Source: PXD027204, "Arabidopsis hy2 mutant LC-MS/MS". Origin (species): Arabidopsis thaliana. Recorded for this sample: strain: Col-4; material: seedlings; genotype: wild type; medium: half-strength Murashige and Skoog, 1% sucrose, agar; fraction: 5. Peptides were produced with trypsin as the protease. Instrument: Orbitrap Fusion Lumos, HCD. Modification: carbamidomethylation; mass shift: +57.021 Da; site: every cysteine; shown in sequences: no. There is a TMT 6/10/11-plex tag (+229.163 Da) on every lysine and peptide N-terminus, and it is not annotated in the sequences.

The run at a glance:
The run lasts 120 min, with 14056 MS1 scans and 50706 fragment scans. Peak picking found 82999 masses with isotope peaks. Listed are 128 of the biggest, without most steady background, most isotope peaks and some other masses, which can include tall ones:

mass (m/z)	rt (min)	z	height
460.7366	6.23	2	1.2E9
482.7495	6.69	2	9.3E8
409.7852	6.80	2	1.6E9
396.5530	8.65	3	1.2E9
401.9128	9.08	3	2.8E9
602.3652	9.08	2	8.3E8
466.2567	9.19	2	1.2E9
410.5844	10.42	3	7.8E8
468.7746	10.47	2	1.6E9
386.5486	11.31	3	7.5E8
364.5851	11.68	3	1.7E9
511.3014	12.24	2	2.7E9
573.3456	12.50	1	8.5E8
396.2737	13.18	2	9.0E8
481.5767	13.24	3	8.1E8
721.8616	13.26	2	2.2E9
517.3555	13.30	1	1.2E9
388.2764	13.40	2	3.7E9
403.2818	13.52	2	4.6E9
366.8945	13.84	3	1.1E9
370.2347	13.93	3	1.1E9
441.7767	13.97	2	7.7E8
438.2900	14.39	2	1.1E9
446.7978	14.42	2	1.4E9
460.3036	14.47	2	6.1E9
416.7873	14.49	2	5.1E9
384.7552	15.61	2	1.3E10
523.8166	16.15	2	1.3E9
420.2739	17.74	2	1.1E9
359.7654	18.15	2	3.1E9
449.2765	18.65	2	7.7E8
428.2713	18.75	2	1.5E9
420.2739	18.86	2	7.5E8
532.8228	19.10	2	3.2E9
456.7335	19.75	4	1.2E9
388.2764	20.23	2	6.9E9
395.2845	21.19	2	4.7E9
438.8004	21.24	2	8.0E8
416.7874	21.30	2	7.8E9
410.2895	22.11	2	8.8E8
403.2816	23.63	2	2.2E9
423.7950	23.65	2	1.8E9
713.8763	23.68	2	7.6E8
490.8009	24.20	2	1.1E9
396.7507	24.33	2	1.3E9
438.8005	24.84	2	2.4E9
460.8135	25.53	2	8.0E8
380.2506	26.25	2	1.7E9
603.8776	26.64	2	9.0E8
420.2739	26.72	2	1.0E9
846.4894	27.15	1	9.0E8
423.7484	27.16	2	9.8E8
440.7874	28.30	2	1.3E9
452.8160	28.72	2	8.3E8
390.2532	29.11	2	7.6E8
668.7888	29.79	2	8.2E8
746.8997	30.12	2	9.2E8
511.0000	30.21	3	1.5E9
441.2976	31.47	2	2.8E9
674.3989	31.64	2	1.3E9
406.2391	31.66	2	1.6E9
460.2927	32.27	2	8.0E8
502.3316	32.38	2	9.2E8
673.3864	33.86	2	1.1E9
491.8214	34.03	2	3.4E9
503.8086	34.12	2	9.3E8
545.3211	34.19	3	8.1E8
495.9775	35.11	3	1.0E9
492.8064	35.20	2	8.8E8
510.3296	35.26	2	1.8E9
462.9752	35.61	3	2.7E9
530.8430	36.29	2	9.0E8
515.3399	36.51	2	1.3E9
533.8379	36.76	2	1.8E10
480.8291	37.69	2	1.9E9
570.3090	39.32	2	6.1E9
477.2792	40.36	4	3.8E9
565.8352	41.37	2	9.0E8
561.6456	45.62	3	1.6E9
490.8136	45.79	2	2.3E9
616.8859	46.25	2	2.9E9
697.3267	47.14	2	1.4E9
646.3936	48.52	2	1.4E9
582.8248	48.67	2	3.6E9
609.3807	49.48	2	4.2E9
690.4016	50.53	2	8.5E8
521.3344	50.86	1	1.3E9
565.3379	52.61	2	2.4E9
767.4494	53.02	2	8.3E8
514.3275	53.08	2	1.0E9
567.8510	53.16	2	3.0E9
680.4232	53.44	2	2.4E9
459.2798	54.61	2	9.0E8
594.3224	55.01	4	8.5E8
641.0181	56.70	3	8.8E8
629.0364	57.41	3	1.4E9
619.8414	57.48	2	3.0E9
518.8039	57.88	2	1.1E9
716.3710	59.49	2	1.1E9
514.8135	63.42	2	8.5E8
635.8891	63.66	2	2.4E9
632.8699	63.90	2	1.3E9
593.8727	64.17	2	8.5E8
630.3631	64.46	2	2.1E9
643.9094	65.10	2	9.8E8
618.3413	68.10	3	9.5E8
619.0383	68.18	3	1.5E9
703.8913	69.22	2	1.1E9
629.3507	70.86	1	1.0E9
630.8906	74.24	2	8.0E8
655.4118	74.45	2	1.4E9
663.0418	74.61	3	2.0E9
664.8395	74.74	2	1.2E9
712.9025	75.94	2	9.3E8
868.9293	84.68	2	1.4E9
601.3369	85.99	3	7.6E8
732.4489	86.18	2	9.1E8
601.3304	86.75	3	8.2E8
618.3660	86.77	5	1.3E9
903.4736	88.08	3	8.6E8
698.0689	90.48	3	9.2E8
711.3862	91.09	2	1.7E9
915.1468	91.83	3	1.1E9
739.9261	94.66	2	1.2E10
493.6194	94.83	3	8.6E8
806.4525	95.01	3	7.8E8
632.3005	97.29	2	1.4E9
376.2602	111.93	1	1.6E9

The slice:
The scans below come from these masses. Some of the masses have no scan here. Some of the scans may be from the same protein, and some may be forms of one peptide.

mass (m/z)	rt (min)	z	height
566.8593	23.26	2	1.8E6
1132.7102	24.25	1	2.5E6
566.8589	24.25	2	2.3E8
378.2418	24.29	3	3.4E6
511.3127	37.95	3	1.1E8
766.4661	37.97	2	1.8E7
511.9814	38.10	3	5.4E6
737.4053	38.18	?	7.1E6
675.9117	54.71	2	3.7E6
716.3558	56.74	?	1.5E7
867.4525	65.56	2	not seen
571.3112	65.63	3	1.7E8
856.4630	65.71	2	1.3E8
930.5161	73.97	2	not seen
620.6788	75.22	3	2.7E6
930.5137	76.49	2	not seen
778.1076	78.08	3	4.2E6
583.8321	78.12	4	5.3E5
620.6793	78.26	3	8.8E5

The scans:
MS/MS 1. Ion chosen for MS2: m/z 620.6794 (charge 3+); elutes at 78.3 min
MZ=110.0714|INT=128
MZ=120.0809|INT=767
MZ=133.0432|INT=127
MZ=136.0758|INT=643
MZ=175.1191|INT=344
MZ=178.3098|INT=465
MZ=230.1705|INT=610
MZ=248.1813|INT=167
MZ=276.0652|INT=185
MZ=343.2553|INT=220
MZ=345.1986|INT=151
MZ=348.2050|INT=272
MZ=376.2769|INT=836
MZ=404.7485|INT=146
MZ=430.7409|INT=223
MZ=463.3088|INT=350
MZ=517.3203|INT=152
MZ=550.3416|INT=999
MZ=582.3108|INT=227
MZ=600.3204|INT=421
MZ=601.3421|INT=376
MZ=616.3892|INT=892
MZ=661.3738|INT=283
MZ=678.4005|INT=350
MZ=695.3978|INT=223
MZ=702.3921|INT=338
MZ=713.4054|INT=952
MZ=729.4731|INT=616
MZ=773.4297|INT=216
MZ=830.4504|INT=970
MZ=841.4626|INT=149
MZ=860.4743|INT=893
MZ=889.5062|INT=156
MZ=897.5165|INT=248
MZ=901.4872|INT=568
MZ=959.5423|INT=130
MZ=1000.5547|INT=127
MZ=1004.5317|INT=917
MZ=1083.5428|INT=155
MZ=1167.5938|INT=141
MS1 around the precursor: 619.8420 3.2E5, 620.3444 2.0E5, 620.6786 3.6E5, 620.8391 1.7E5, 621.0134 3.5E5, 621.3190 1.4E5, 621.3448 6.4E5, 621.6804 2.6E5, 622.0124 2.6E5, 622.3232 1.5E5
Assignments: 175.1191 y1 +R, 601.3421 y6, 702.3921 y7 +T, 773.4297 y8 +A, 830.4504 y9 +G, 901.4872 y10 +A, 1000.5547 y11 +V, 345.1986 b1 +D, 600.3204 b4 +PGT, 713.4054 b5 +I, 860.4743 b6 +F, 959.5423 b7 +V, 582.3108 b4-H2O, 695.3978 b5-H2O, 120.0809 immonium F, 230.1705 tag ion
Best match: DPGTIFVAGATGQAGIR
Confidence: secure
Other possibilities: n/a
Protein: Protein PLASTID TRANSCRIPTIONALLY ACTIVE 16, chloroplastic (PTAC16, Q9STF2)

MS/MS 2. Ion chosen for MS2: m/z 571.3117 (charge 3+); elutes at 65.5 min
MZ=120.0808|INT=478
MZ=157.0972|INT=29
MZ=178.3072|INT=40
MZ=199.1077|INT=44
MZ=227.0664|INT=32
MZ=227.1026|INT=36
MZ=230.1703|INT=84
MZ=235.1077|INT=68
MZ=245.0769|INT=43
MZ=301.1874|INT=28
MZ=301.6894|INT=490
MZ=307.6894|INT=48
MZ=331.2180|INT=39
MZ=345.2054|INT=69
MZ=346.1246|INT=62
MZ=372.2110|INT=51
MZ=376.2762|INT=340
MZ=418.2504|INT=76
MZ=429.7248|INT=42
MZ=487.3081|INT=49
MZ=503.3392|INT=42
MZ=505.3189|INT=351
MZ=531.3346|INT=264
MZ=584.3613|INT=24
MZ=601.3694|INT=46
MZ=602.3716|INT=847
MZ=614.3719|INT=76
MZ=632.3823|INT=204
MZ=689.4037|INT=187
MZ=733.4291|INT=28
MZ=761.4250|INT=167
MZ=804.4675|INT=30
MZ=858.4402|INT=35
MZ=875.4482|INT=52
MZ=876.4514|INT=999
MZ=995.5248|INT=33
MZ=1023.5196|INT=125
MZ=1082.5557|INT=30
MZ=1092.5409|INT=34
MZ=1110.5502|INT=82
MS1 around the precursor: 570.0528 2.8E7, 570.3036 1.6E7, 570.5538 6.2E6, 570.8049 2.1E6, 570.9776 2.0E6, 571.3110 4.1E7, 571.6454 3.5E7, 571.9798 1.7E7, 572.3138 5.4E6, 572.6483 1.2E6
Assignments: 376.2762 y1 +K, 505.3189 y2 +E, 602.3716 y3 +P, 301.6894 y3 2+, 689.4037 y4 +S, 345.2054 y4 2+, 331.2180 b1 +T, 418.2504 b2 +S, 531.3346 b3 +L, 632.3823 b4 +T, 761.4250 b5 +E, 876.4514 b6 +D, 1023.5196 b7 +F, 1110.5502 b8 +S, 487.3081 y2-H2O, 584.3613 y3-H2O, 614.3719 b4-H2O, 858.4402 b6-H2O, 1092.5409 b8-H2O, 503.3392 a3, 733.4291 a5, 995.5248 a7, 1082.5557 a8, 199.1077 PE-CO internal, 227.0664 ED-H2O internal, 227.1026 PE internal, 235.1077 FS internal, 245.0769 ED internal, 346.1246 TED internal, 120.0808 immonium F, 230.1703 tag ion
Best match: TSLTEDFSPEK
Confidence: secure
Other possibilities: n/a
Protein: Protein PLASTID TRANSCRIPTIONALLY ACTIVE 16, chloroplastic (PTAC16, Q9STF2)

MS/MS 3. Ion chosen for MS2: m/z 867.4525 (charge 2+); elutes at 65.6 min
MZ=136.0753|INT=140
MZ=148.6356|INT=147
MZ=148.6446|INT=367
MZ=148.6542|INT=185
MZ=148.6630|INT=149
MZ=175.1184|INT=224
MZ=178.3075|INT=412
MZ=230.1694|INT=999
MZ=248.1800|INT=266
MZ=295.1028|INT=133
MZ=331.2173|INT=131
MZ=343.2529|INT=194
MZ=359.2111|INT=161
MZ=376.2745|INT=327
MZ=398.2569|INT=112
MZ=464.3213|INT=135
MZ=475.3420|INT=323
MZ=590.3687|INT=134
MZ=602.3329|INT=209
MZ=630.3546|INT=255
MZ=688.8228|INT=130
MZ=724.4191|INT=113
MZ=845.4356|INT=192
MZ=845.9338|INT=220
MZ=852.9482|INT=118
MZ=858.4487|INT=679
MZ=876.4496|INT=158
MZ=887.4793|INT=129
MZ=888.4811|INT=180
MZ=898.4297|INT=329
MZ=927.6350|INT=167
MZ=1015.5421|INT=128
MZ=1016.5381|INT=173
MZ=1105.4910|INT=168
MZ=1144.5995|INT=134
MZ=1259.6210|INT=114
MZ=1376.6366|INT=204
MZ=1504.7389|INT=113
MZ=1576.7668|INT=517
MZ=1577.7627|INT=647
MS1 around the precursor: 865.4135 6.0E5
Assignments: 376.2745 y1 +K, 331.2173 b1 +T, 898.4297 b6, 858.4487 prec-H2O 2+, 230.1694 tag ion
Best match: TSLTEDFSPEK with a sodium ion in place of a proton (+21.982 Da) (unlocalised)
Confidence: outside chance
Other possibilities: THYSQEVSNRQR [outside chance]
Protein: Protein PLASTID TRANSCRIPTIONALLY ACTIVE 16, chloroplastic (PTAC16, Q9STF2), if the peptide is right

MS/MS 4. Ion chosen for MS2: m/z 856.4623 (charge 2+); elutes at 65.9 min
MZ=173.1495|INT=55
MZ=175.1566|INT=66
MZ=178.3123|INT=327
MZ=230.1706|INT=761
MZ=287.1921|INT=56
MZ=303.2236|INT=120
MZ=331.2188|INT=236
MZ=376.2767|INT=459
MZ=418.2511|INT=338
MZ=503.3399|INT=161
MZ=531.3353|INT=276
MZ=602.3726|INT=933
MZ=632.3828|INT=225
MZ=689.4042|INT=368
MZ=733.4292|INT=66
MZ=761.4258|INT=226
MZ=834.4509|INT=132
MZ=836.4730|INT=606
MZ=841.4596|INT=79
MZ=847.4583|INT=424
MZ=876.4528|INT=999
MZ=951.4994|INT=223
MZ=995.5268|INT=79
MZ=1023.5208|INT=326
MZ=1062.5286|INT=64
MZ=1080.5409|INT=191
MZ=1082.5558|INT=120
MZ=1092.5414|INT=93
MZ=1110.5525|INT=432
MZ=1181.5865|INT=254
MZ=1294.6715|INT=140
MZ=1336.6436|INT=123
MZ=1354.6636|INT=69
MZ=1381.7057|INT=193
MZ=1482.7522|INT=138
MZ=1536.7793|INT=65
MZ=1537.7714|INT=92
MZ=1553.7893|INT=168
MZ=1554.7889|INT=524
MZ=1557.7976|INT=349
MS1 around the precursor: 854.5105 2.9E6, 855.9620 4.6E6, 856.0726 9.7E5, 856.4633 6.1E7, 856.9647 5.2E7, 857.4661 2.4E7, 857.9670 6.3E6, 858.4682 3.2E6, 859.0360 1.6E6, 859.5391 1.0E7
Same neutral mass as scan 2, at another charge and at about the same time. Shared peaks include that scan's b4, b5, b6, b7, b8, y1, y3 and y4.
Assignments: 376.2767 y1 +K, 602.3726 y3 +PE, 689.4042 y4 +S, 836.4730 y5 +F, 951.4994 y6 +D, 1080.5409 y7 +E, 1181.5865 y8 +T, 1294.6715 y9 +L, 1381.7057 y10 +S, 331.2188 b1 +T, 418.2511 b2 +S, 531.3353 b3 +L, 632.3828 b4 +T, 761.4258 b5 +E, 876.4528 b6 +D, 1023.5208 b7 +F, 1110.5525 b8 +S, 1336.6436 b10 +PE, 1062.5286 y7-H2O, 1092.5414 b8-H2O, 303.2236 a1, 503.3399 a3, 733.4292 a5, 995.5268 a7, 1082.5558 a8, 847.4583 prec-H2O 2+, 230.1706 tag ion
Best match: TSLTEDFSPEK
Confidence: secure
Other possibilities: n/a
Protein: Protein PLASTID TRANSCRIPTIONALLY ACTIVE 16, chloroplastic (PTAC16, Q9STF2)

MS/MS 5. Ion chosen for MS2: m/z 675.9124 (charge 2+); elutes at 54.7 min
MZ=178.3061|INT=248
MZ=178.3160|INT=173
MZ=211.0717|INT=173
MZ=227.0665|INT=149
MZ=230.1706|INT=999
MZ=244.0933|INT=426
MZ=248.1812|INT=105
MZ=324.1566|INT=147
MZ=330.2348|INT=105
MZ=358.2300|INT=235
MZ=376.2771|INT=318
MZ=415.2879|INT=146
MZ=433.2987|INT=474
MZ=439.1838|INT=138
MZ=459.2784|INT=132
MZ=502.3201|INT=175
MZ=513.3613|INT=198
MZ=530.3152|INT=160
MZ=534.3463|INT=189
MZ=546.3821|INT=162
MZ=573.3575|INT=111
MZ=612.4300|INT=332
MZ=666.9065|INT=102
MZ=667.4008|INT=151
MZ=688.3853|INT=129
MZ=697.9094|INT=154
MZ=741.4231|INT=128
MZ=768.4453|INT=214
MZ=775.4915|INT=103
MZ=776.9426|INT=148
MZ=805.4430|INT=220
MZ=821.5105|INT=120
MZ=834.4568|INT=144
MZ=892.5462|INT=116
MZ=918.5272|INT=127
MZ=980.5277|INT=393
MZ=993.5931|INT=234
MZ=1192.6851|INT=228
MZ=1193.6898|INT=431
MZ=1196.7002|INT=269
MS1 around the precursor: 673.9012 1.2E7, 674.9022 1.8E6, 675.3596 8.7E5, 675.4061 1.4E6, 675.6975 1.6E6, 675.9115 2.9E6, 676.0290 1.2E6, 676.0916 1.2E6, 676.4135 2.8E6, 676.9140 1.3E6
Assignments: 376.2771 y1 +K, 433.2987 y2 +G, 546.3821 y3 +L, 821.5105 y5 +FQ, 892.5462 y6 +A, 993.5931 y7 +T, 358.2300 b1 +Q, 459.2784 b2 +T, 530.3152 b3 +A, 805.4430 b5 +FQ, 918.5272 b6 +L, 415.2879 y2-H2O, 330.2348 a1, 502.3201 a3, 666.9065 prec-H2O 2+, 667.4008 prec-NH3 2+, 230.1706 tag ion
Best match: QTAFQLGK
Confidence: secure
Other possibilities: n/a
Protein: Protein PLASTID TRANSCRIPTIONALLY ACTIVE 16, chloroplastic (PTAC16, Q9STF2)

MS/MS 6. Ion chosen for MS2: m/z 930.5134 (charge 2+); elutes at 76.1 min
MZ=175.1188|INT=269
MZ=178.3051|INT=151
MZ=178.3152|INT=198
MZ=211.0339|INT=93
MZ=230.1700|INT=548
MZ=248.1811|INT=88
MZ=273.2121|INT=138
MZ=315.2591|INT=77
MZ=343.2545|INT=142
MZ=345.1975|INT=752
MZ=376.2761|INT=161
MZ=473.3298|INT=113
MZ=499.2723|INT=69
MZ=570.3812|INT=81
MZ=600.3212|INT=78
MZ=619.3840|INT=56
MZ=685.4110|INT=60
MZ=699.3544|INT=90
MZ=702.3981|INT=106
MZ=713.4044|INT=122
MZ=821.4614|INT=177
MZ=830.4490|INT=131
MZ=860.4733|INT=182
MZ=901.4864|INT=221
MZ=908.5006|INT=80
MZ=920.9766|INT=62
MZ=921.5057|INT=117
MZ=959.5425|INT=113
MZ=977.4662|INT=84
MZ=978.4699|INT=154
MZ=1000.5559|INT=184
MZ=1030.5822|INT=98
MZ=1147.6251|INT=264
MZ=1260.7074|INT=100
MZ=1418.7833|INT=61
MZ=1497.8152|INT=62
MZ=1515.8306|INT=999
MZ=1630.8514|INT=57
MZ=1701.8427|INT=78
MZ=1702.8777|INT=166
The same neutral mass as scan 1, in a different charge state, but 2 min earlier. The peaks in common include scan 1's b4, b5, b6, b7, y1, y9, y10 and y11.
Assignments: 175.1188 y1 +R, 830.4490 y9, 901.4864 y10 +A, 1000.5559 y11 +V, 1147.6251 y12 +F, 1260.7074 y13 +I, 1418.7833 y15 +GT, 345.1975 b1 +D, 499.2723 b3 +PG, 600.3212 b4 +T, 713.4044 b5 +I, 860.4733 b6 +F, 959.5425 b7 +V, 1030.5822 b8 +A, 685.4110 a5, 921.5057 prec-H2O 2+, 230.1700 tag ion
Best match: DPGTIFVAGATGQAGIR
Confidence: secure
Other possibilities: n/a
Protein: Protein PLASTID TRANSCRIPTIONALLY ACTIVE 16, chloroplastic (PTAC16, Q9STF2)

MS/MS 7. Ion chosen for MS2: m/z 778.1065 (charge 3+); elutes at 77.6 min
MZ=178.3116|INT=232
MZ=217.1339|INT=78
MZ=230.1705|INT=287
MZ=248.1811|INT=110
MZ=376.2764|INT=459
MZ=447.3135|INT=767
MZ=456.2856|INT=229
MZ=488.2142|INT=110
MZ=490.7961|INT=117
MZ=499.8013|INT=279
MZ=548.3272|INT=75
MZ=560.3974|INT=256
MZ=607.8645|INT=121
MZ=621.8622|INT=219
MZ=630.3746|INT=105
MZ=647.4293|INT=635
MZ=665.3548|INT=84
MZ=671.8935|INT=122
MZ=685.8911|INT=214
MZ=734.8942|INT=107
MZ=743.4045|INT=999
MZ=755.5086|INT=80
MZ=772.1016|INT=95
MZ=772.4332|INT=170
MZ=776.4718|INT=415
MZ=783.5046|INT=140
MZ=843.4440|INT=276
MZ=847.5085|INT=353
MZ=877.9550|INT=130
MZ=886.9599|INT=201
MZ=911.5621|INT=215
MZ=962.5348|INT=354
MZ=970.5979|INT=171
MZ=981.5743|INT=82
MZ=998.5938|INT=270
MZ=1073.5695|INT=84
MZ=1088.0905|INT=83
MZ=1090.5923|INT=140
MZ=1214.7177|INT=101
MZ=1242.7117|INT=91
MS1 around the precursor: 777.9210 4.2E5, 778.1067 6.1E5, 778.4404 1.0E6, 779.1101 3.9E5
Assignments: 376.2764 y1 +K, 447.3135 y2 +A, 560.3974 y3 +I, 647.4293 y4 +S, 776.4718 y5 +E, 847.5085 y6 +A, 962.5348 y7 +D, 1090.5923 y8 +Q, 783.5046 b5, 911.5621 b6 +Q, 456.2856 b6 2+, 998.5938 b7 +S, 499.8013 b7 2+, 548.3272 b8 2+ +P, 1242.7117 b9 +F, 621.8622 b9 2+, 685.8911 b10 2+ +Q, 743.4045 b11 2+ +D, 843.4440 b13 2+ +AE, 886.9599 b14 2+ +S, 1073.5695 y8-NH3, 981.5743 b7-NH3, 490.7961 b7-H2O 2+, 734.8942 b11-NH3 2+, 877.9550 b14-H2O 2+, 755.5086 a5, 970.5979 a7, 1214.7177 a9, 772.1016 prec-H2O 3+, 772.4332 prec-NH3 3+, 488.2142 PFQD internal, 230.1705 tag ion
Best match: RLNAVQSPFQDAESIAK
Confidence: secure
Other possibilities: n/a
Protein: Protein PLASTID TRANSCRIPTIONALLY ACTIVE 16, chloroplastic (PTAC16, Q9STF2)

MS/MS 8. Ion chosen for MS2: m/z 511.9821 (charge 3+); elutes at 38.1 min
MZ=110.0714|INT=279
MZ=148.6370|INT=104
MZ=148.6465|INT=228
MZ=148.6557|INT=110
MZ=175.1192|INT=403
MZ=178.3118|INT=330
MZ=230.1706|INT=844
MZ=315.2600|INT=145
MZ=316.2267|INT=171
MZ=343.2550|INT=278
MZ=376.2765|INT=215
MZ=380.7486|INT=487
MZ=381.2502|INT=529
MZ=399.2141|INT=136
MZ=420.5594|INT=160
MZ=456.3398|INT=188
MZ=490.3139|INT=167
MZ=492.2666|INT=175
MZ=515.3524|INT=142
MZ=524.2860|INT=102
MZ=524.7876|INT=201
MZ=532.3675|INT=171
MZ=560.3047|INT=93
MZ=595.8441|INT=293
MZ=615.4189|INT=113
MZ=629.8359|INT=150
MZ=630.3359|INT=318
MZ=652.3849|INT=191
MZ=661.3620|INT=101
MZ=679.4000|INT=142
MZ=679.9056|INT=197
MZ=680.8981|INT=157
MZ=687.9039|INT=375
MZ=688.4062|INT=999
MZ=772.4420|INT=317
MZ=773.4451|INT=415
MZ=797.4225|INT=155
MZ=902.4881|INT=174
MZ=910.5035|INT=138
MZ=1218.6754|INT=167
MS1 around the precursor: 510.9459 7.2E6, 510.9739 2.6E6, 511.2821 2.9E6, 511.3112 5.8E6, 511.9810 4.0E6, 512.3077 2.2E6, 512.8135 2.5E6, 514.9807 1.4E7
Assignments: 175.1192 y1 +R, 316.2267 y3 2+ +VK, 380.7486 y4 2+ +E, 343.2550 b1 +I, 456.3398 b2 +L, 772.4420 b5 +SND, 515.3524 y2-NH3, 315.2600 a1, 230.1706 tag ion, 381.2502 y4 2+ isotope, 773.4451 b5 isotope
Best match: ILSNDEVKR as its M+2 isotope
Confidence: secure
Other possibilities: n/a
Protein: Protein PLASTID TRANSCRIPTIONALLY ACTIVE 16, chloroplastic (PTAC16, Q9STF2)

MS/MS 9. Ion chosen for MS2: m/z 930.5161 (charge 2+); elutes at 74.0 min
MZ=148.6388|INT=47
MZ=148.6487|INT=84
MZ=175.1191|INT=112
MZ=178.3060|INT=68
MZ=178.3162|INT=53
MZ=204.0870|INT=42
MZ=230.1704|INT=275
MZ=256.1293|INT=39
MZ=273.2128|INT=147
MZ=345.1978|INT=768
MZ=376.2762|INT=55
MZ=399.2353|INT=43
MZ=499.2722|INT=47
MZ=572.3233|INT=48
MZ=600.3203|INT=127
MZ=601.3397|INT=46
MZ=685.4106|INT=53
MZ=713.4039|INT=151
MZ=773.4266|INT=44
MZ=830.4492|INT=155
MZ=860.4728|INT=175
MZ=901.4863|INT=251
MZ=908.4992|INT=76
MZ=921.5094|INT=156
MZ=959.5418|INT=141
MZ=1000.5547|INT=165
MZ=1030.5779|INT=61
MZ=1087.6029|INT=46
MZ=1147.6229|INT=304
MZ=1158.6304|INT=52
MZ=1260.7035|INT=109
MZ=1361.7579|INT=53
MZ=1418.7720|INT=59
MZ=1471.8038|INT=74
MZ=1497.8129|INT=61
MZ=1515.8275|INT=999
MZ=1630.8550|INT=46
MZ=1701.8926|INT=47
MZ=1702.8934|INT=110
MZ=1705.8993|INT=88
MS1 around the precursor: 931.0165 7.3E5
Same neutral mass as scan 1, in a different charge state, but 4 min earlier. Shared peaks include that scan's b6, b7, y1, y6, y8, y9, y10 and y11.
Assignments: 175.1191 y1 +R, 601.3397 y6, 773.4266 y8 +AT, 830.4492 y9 +G, 901.4863 y10 +A, 1000.5547 y11 +V, 1147.6229 y12 +F, 1260.7035 y13 +I, 1361.7579 y14 +T, 1418.7720 y15 +G, 345.1978 b1 +D, 499.2722 b3 +PG, 600.3203 b4 +T, 713.4039 b5 +I, 860.4728 b6 +F, 959.5418 b7 +V, 1030.5779 b8 +A, 1087.6029 b9 +G, 1158.6304 b10 +A, 399.2353 y4-NH3, 572.3233 a4, 685.4106 a5, 921.5094 prec-H2O 2+, 256.1293 PGT internal, 230.1704 tag ion
Best match: DPGTIFVAGATGQAGIR
Confidence: secure
Other possibilities: n/a
Protein: Protein PLASTID TRANSCRIPTIONALLY ACTIVE 16, chloroplastic (PTAC16, Q9STF2)

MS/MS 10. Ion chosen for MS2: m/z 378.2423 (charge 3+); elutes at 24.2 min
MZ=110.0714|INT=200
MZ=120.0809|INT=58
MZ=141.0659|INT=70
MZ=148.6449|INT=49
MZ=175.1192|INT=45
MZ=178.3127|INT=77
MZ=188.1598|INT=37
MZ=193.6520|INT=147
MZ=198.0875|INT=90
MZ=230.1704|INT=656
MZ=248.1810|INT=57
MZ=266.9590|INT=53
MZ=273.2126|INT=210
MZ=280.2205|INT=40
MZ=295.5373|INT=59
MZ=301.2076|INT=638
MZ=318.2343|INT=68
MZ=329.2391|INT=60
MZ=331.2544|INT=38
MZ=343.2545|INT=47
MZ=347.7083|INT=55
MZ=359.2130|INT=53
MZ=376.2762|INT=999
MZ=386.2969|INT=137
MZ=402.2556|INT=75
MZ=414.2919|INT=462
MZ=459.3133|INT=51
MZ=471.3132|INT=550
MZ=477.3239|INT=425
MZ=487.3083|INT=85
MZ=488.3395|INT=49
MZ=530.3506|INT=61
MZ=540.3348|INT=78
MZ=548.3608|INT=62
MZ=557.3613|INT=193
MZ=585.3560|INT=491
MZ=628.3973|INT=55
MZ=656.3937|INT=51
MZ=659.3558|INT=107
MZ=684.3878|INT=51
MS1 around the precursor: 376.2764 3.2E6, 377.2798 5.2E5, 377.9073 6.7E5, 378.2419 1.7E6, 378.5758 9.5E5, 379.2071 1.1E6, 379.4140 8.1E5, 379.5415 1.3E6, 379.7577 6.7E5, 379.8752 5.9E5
Assignments: 376.2762 y1 +K, 477.3239 y2 +T, 548.3608 y3 +A, 301.2076 b1 +A, 414.2919 b2 +I, 471.3132 b3 +G, 585.3560 b4 +N, 656.3937 b5 +A, 459.3133 y2-H2O, 530.3506 y3-H2O, 273.2126 a1, 386.2969 a2, 557.3613 a4, 628.3973 a5, 230.1704 tag ion
Best match: AIGNATK
Confidence: secure
Other possibilities: n/a
Protein: Protein PLASTID TRANSCRIPTIONALLY ACTIVE 16, chloroplastic (PTAC16, Q9STF2)

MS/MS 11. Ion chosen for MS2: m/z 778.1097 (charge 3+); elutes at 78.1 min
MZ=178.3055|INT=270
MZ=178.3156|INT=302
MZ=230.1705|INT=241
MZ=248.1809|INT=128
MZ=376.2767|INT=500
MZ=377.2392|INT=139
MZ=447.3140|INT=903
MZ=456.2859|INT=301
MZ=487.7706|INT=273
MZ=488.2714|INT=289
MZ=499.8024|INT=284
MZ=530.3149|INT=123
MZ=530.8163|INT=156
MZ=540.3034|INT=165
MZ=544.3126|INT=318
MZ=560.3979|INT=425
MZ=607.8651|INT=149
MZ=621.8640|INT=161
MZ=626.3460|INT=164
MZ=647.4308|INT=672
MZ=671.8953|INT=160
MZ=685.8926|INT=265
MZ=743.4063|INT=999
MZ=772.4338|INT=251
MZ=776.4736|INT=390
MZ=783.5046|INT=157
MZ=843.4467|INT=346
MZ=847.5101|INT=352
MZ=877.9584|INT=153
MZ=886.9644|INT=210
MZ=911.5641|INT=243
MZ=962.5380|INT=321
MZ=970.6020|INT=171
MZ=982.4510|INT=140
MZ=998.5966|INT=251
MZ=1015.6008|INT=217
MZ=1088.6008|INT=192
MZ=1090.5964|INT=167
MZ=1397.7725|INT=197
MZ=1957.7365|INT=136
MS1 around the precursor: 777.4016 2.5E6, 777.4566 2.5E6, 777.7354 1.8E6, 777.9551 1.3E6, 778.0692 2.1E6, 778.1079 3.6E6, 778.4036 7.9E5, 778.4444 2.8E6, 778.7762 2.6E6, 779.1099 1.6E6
The same precursor as scan 7. The peaks in common include scan 7's y1, y2, y3, y4, y5, y6, y7 and y8.
Assignments: 376.2767 y1 +K, 447.3140 y2 +A, 560.3979 y3 +I, 647.4308 y4 +S, 776.4736 y5 +E, 847.5101 y6 +A, 962.5380 y7 +D, 1090.5964 y8 +Q, 783.5046 b5, 911.5641 b6 +Q, 456.2859 b6 2+, 998.5966 b7 +S, 499.8024 b7 2+, 621.8640 b9 2+ +PF, 685.8926 b10 2+ +Q, 743.4063 b11 2+ +D, 843.4467 b13 2+ +AE, 886.9644 b14 2+ +S, 877.9584 b14-H2O 2+, 970.6020 a7, 772.4338 prec-NH3 3+, 230.1705 tag ion
Best match: RLNAVQSPFQDAESIAK
Confidence: secure
Other possibilities: n/a
Protein: Protein PLASTID TRANSCRIPTIONALLY ACTIVE 16, chloroplastic (PTAC16, Q9STF2)

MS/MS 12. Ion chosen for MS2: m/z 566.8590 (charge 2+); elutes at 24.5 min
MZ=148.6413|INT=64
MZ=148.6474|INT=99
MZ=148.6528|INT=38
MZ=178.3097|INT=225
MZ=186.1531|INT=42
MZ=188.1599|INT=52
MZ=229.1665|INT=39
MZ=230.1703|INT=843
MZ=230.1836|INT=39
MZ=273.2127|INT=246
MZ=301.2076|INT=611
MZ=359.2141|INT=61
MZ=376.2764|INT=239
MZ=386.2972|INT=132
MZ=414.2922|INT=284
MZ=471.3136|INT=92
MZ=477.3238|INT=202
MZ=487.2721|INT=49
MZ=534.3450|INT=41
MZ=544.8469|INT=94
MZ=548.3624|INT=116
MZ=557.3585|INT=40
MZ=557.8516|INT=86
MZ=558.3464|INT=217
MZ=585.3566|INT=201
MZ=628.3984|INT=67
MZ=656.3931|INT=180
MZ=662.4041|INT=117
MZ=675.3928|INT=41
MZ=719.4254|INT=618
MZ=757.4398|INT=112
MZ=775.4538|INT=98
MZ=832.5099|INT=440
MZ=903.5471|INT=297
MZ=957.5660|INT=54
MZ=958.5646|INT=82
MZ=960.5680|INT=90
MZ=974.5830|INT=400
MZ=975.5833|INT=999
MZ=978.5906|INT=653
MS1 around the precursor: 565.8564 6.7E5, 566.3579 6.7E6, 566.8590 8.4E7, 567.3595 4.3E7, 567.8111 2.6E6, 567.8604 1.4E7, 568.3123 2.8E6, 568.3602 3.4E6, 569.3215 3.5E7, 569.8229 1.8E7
The same neutral mass as scan 10, in a different charge state and at about the same time. Shared peaks include that scan's b1, b2, b3, b4, b5, y1, y2 and y3.
Assignments: 376.2764 y1 +K, 477.3238 y2 +T, 548.3624 y3 +A, 662.4041 y4 +N, 719.4254 y5 +G, 832.5099 y6 +I, 301.2076 b1 +A, 414.2922 b2 +I, 471.3136 b3 +G, 585.3566 b4 +N, 656.3931 b5 +A, 757.4398 b6 +T, 273.2127 a1, 386.2972 a2, 557.3585 a4, 628.3984 a5, 557.8516 prec-H2O 2+, 558.3464 prec-NH3 2+, 230.1703 tag ion
Best match: AIGNATK
Confidence: secure
Other possibilities: n/a
Protein: Protein PLASTID TRANSCRIPTIONALLY ACTIVE 16, chloroplastic (PTAC16, Q9STF2)

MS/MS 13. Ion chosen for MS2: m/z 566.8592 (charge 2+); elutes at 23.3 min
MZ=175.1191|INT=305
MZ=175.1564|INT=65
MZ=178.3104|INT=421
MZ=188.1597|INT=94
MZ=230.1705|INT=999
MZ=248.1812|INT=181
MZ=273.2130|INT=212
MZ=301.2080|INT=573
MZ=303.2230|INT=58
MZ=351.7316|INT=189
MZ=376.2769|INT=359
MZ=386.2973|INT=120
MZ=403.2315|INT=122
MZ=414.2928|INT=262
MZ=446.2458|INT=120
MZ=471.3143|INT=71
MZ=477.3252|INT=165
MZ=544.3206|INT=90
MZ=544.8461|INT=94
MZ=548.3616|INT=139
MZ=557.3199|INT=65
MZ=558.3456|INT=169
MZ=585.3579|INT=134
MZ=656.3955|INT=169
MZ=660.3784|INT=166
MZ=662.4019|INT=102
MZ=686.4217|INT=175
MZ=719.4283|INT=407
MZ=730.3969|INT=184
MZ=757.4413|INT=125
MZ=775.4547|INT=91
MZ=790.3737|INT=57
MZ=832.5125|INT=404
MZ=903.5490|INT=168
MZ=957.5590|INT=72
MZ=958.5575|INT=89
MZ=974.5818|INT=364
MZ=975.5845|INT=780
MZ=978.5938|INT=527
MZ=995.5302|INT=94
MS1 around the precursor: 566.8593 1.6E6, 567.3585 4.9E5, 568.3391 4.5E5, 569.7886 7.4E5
Same precursor as scan 12. Shared peaks include scan 12's b5, b6, y1, y2, y3, y4, y5 and y6.
Assignments: 376.2769 y1 +K, 477.3252 y2 +T, 548.3616 y3 +A, 662.4019 y4 +N, 719.4283 y5 +G, 832.5125 y6 +I, 301.2080 b1 +A, 414.2928 b2 +I, 471.3143 b3 +G, 585.3579 b4 +N, 656.3955 b5 +A, 757.4413 b6 +T, 273.2130 a1, 386.2973 a2, 558.3456 prec-NH3 2+, 230.1705 tag ion
Best match: AIGNATK
Confidence: secure
Other possibilities: n/a
Protein: Protein PLASTID TRANSCRIPTIONALLY ACTIVE 16, chloroplastic (PTAC16, Q9STF2)

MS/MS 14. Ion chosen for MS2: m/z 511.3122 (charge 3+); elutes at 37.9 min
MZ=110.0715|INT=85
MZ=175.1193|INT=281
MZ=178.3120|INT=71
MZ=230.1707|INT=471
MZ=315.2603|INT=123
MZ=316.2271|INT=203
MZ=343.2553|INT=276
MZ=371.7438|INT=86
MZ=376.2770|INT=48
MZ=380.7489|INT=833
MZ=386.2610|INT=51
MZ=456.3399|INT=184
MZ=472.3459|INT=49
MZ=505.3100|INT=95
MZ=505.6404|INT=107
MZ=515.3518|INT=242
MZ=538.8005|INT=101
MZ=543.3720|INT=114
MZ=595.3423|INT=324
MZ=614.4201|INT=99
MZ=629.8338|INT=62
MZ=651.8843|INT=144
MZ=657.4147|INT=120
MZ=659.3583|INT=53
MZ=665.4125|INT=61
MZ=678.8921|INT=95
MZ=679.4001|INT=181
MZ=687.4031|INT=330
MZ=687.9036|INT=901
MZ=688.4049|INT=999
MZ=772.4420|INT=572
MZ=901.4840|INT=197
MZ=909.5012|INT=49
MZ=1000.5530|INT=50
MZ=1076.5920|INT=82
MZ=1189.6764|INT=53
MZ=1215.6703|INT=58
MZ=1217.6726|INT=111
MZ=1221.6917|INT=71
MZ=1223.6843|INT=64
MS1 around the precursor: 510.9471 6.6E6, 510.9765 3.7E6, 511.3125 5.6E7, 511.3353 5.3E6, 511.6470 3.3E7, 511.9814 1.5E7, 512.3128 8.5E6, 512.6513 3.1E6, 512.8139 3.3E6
Assignments: 175.1193 y1 +R, 316.2271 y3 2+ +VK, 380.7489 y4 2+ +E, 1076.5920 y7 +SND, 538.8005 y7 2+, 1189.6764 y8 +L, 595.3423 y8 2+, 343.2553 b1 +I, 456.3399 b2 +L, 543.3720 b3 +S, 657.4147 b4 +N, 772.4420 b5 +D, 901.4840 b6 +E, 1000.5530 b7 +V, 515.3518 y2-NH3, 614.4201 y3-NH3, 371.7438 y4-H2O 2+, 315.2603 a1, 505.3100 prec-H2O 3+, 505.6404 prec-NH3 3+, 230.1707 tag ion
Best match: ILSNDEVKR
Confidence: secure
Other possibilities: n/a
Protein: Protein PLASTID TRANSCRIPTIONALLY ACTIVE 16, chloroplastic (PTAC16, Q9STF2)

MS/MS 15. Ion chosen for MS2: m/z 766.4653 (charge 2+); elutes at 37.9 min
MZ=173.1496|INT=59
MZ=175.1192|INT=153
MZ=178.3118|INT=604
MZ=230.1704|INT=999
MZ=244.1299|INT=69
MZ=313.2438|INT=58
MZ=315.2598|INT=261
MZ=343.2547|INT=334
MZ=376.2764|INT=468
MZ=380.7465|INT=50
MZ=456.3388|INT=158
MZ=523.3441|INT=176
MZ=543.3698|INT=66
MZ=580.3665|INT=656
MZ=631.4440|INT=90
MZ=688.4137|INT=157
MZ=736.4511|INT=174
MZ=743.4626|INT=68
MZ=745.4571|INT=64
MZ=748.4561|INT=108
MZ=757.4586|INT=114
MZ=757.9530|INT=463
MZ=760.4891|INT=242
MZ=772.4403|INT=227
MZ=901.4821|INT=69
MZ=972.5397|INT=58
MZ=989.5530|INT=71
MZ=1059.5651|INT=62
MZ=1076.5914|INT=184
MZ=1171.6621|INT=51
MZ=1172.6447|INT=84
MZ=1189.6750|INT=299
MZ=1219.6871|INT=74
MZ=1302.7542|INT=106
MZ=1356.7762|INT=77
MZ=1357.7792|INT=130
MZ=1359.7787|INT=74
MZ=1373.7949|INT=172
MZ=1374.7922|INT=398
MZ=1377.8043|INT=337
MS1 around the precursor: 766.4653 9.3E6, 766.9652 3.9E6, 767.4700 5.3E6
Same neutral mass as scan 14, in a different charge state and at about the same time. Recurring here: scan 14's b2, b3, b5, b6, y1, y4 2+, y7 and y8.
Assignments: 175.1192 y1 +R, 631.4440 y3 +VK, 760.4891 y4 +E, 380.7465 y4 2+, 989.5530 y6 +ND, 1076.5914 y7 +S, 1189.6750 y8 +L, 343.2547 b1 +I, 456.3388 b2 +L, 543.3698 b3 +S, 772.4403 b5 +ND, 901.4821 b6 +E, 743.4626 y4-NH3, 972.5397 y6-NH3, 1059.5651 y7-NH3, 1171.6621 y8-H2O, 1172.6447 y8-NH3, 315.2598 a1, 757.4586 prec-H2O 2+, 757.9530 prec-NH3 2+, 230.1704 tag ion
Best match: ILSNDEVKR
Confidence: secure
Other possibilities: n/a
Protein: Protein PLASTID TRANSCRIPTIONALLY ACTIVE 16, chloroplastic (PTAC16, Q9STF2)

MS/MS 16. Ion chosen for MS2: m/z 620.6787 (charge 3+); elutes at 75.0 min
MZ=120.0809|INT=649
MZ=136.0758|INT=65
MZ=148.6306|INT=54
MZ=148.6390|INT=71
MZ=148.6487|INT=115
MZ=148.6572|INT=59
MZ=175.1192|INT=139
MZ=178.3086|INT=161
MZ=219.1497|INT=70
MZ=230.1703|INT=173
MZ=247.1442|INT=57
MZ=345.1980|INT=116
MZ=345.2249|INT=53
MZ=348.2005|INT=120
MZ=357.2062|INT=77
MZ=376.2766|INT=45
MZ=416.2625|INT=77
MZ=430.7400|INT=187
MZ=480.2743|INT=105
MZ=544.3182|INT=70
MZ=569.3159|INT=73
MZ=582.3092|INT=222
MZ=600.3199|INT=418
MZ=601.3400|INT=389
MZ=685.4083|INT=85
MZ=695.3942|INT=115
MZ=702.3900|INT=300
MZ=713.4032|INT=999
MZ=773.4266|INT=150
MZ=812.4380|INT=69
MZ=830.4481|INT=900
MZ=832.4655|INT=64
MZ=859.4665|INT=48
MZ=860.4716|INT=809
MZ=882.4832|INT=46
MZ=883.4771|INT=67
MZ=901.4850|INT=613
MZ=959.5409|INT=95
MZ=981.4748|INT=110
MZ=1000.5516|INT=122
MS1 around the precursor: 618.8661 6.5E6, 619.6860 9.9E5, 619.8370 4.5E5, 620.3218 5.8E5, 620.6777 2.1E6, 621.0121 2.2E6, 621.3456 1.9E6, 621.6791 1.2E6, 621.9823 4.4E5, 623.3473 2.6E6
Same neutral mass as scan 6, at another charge. Shared peaks include scan 6's b4, b5, b6, b7, y1, y9, y10 and y11.
Assignments: 175.1192 y1 +R, 345.2249 y3 +GI, 416.2625 y4 +A, 544.3182 y5 +Q, 601.3400 y6 +G, 702.3900 y7 +T, 773.4266 y8 +A, 830.4481 y9 +G, 901.4850 y10 +A, 1000.5516 y11 +V, 345.1980 b1 +D, 600.3199 b4 +PGT, 713.4032 b5 +I, 860.4716 b6 +F, 959.5409 b7 +V, 812.4380 y9-H2O, 883.4771 y10-H2O, 582.3092 b4-H2O, 695.3942 b5-H2O, 685.4083 a5, 219.1497 FV-CO internal, 247.1442 FV internal, 120.0809 immonium F, 230.1703 tag ion
Best match: DPGTIFVAGATGQAGIR
Confidence: secure
Other possibilities: n/a
Protein: Protein PLASTID TRANSCRIPTIONALLY ACTIVE 16, chloroplastic (PTAC16, Q9STF2)

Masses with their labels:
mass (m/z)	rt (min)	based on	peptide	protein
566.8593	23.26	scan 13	AIGNATK	PTAC16
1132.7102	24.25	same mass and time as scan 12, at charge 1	AIGNATK	PTAC16
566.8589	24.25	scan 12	AIGNATK	PTAC16
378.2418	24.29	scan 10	AIGNATK	PTAC16
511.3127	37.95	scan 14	ILSNDEVKR	PTAC16
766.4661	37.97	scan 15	ILSNDEVKR	PTAC16
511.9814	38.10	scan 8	ILSNDEVKR as its M+2 isotope	PTAC16
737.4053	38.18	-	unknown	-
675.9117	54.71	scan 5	QTAFQLGK	PTAC16
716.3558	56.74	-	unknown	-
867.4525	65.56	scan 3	TSLTEDFSPEK + a sodium ion in place of a proton (+21.982 Da) (site open) (only a guess)	PTAC16, if the peptide is right
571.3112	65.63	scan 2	TSLTEDFSPEK	PTAC16
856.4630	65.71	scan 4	TSLTEDFSPEK	PTAC16
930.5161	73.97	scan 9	DPGTIFVAGATGQAGIR	PTAC16
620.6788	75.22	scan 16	DPGTIFVAGATGQAGIR	PTAC16
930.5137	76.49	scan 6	DPGTIFVAGATGQAGIR	PTAC16
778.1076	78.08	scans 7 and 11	RLNAVQSPFQDAESIAK	PTAC16
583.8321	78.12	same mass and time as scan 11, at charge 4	RLNAVQSPFQDAESIAK	PTAC16
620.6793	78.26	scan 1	DPGTIFVAGATGQAGIR	PTAC16

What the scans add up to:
- Scans 1, 2, 4, 5, 6, 7, 8, 9, 10, 11, 12, 13, 14, 15 and 16: 6 peptides of Protein PLASTID TRANSCRIPTIONALLY ACTIVE 16, chloroplastic (PTAC16, Q9STF2). These scans cover residues 33-40, 90-106, 140-171 and 261-271 of its 510 residues. Scan 3 may belong here too.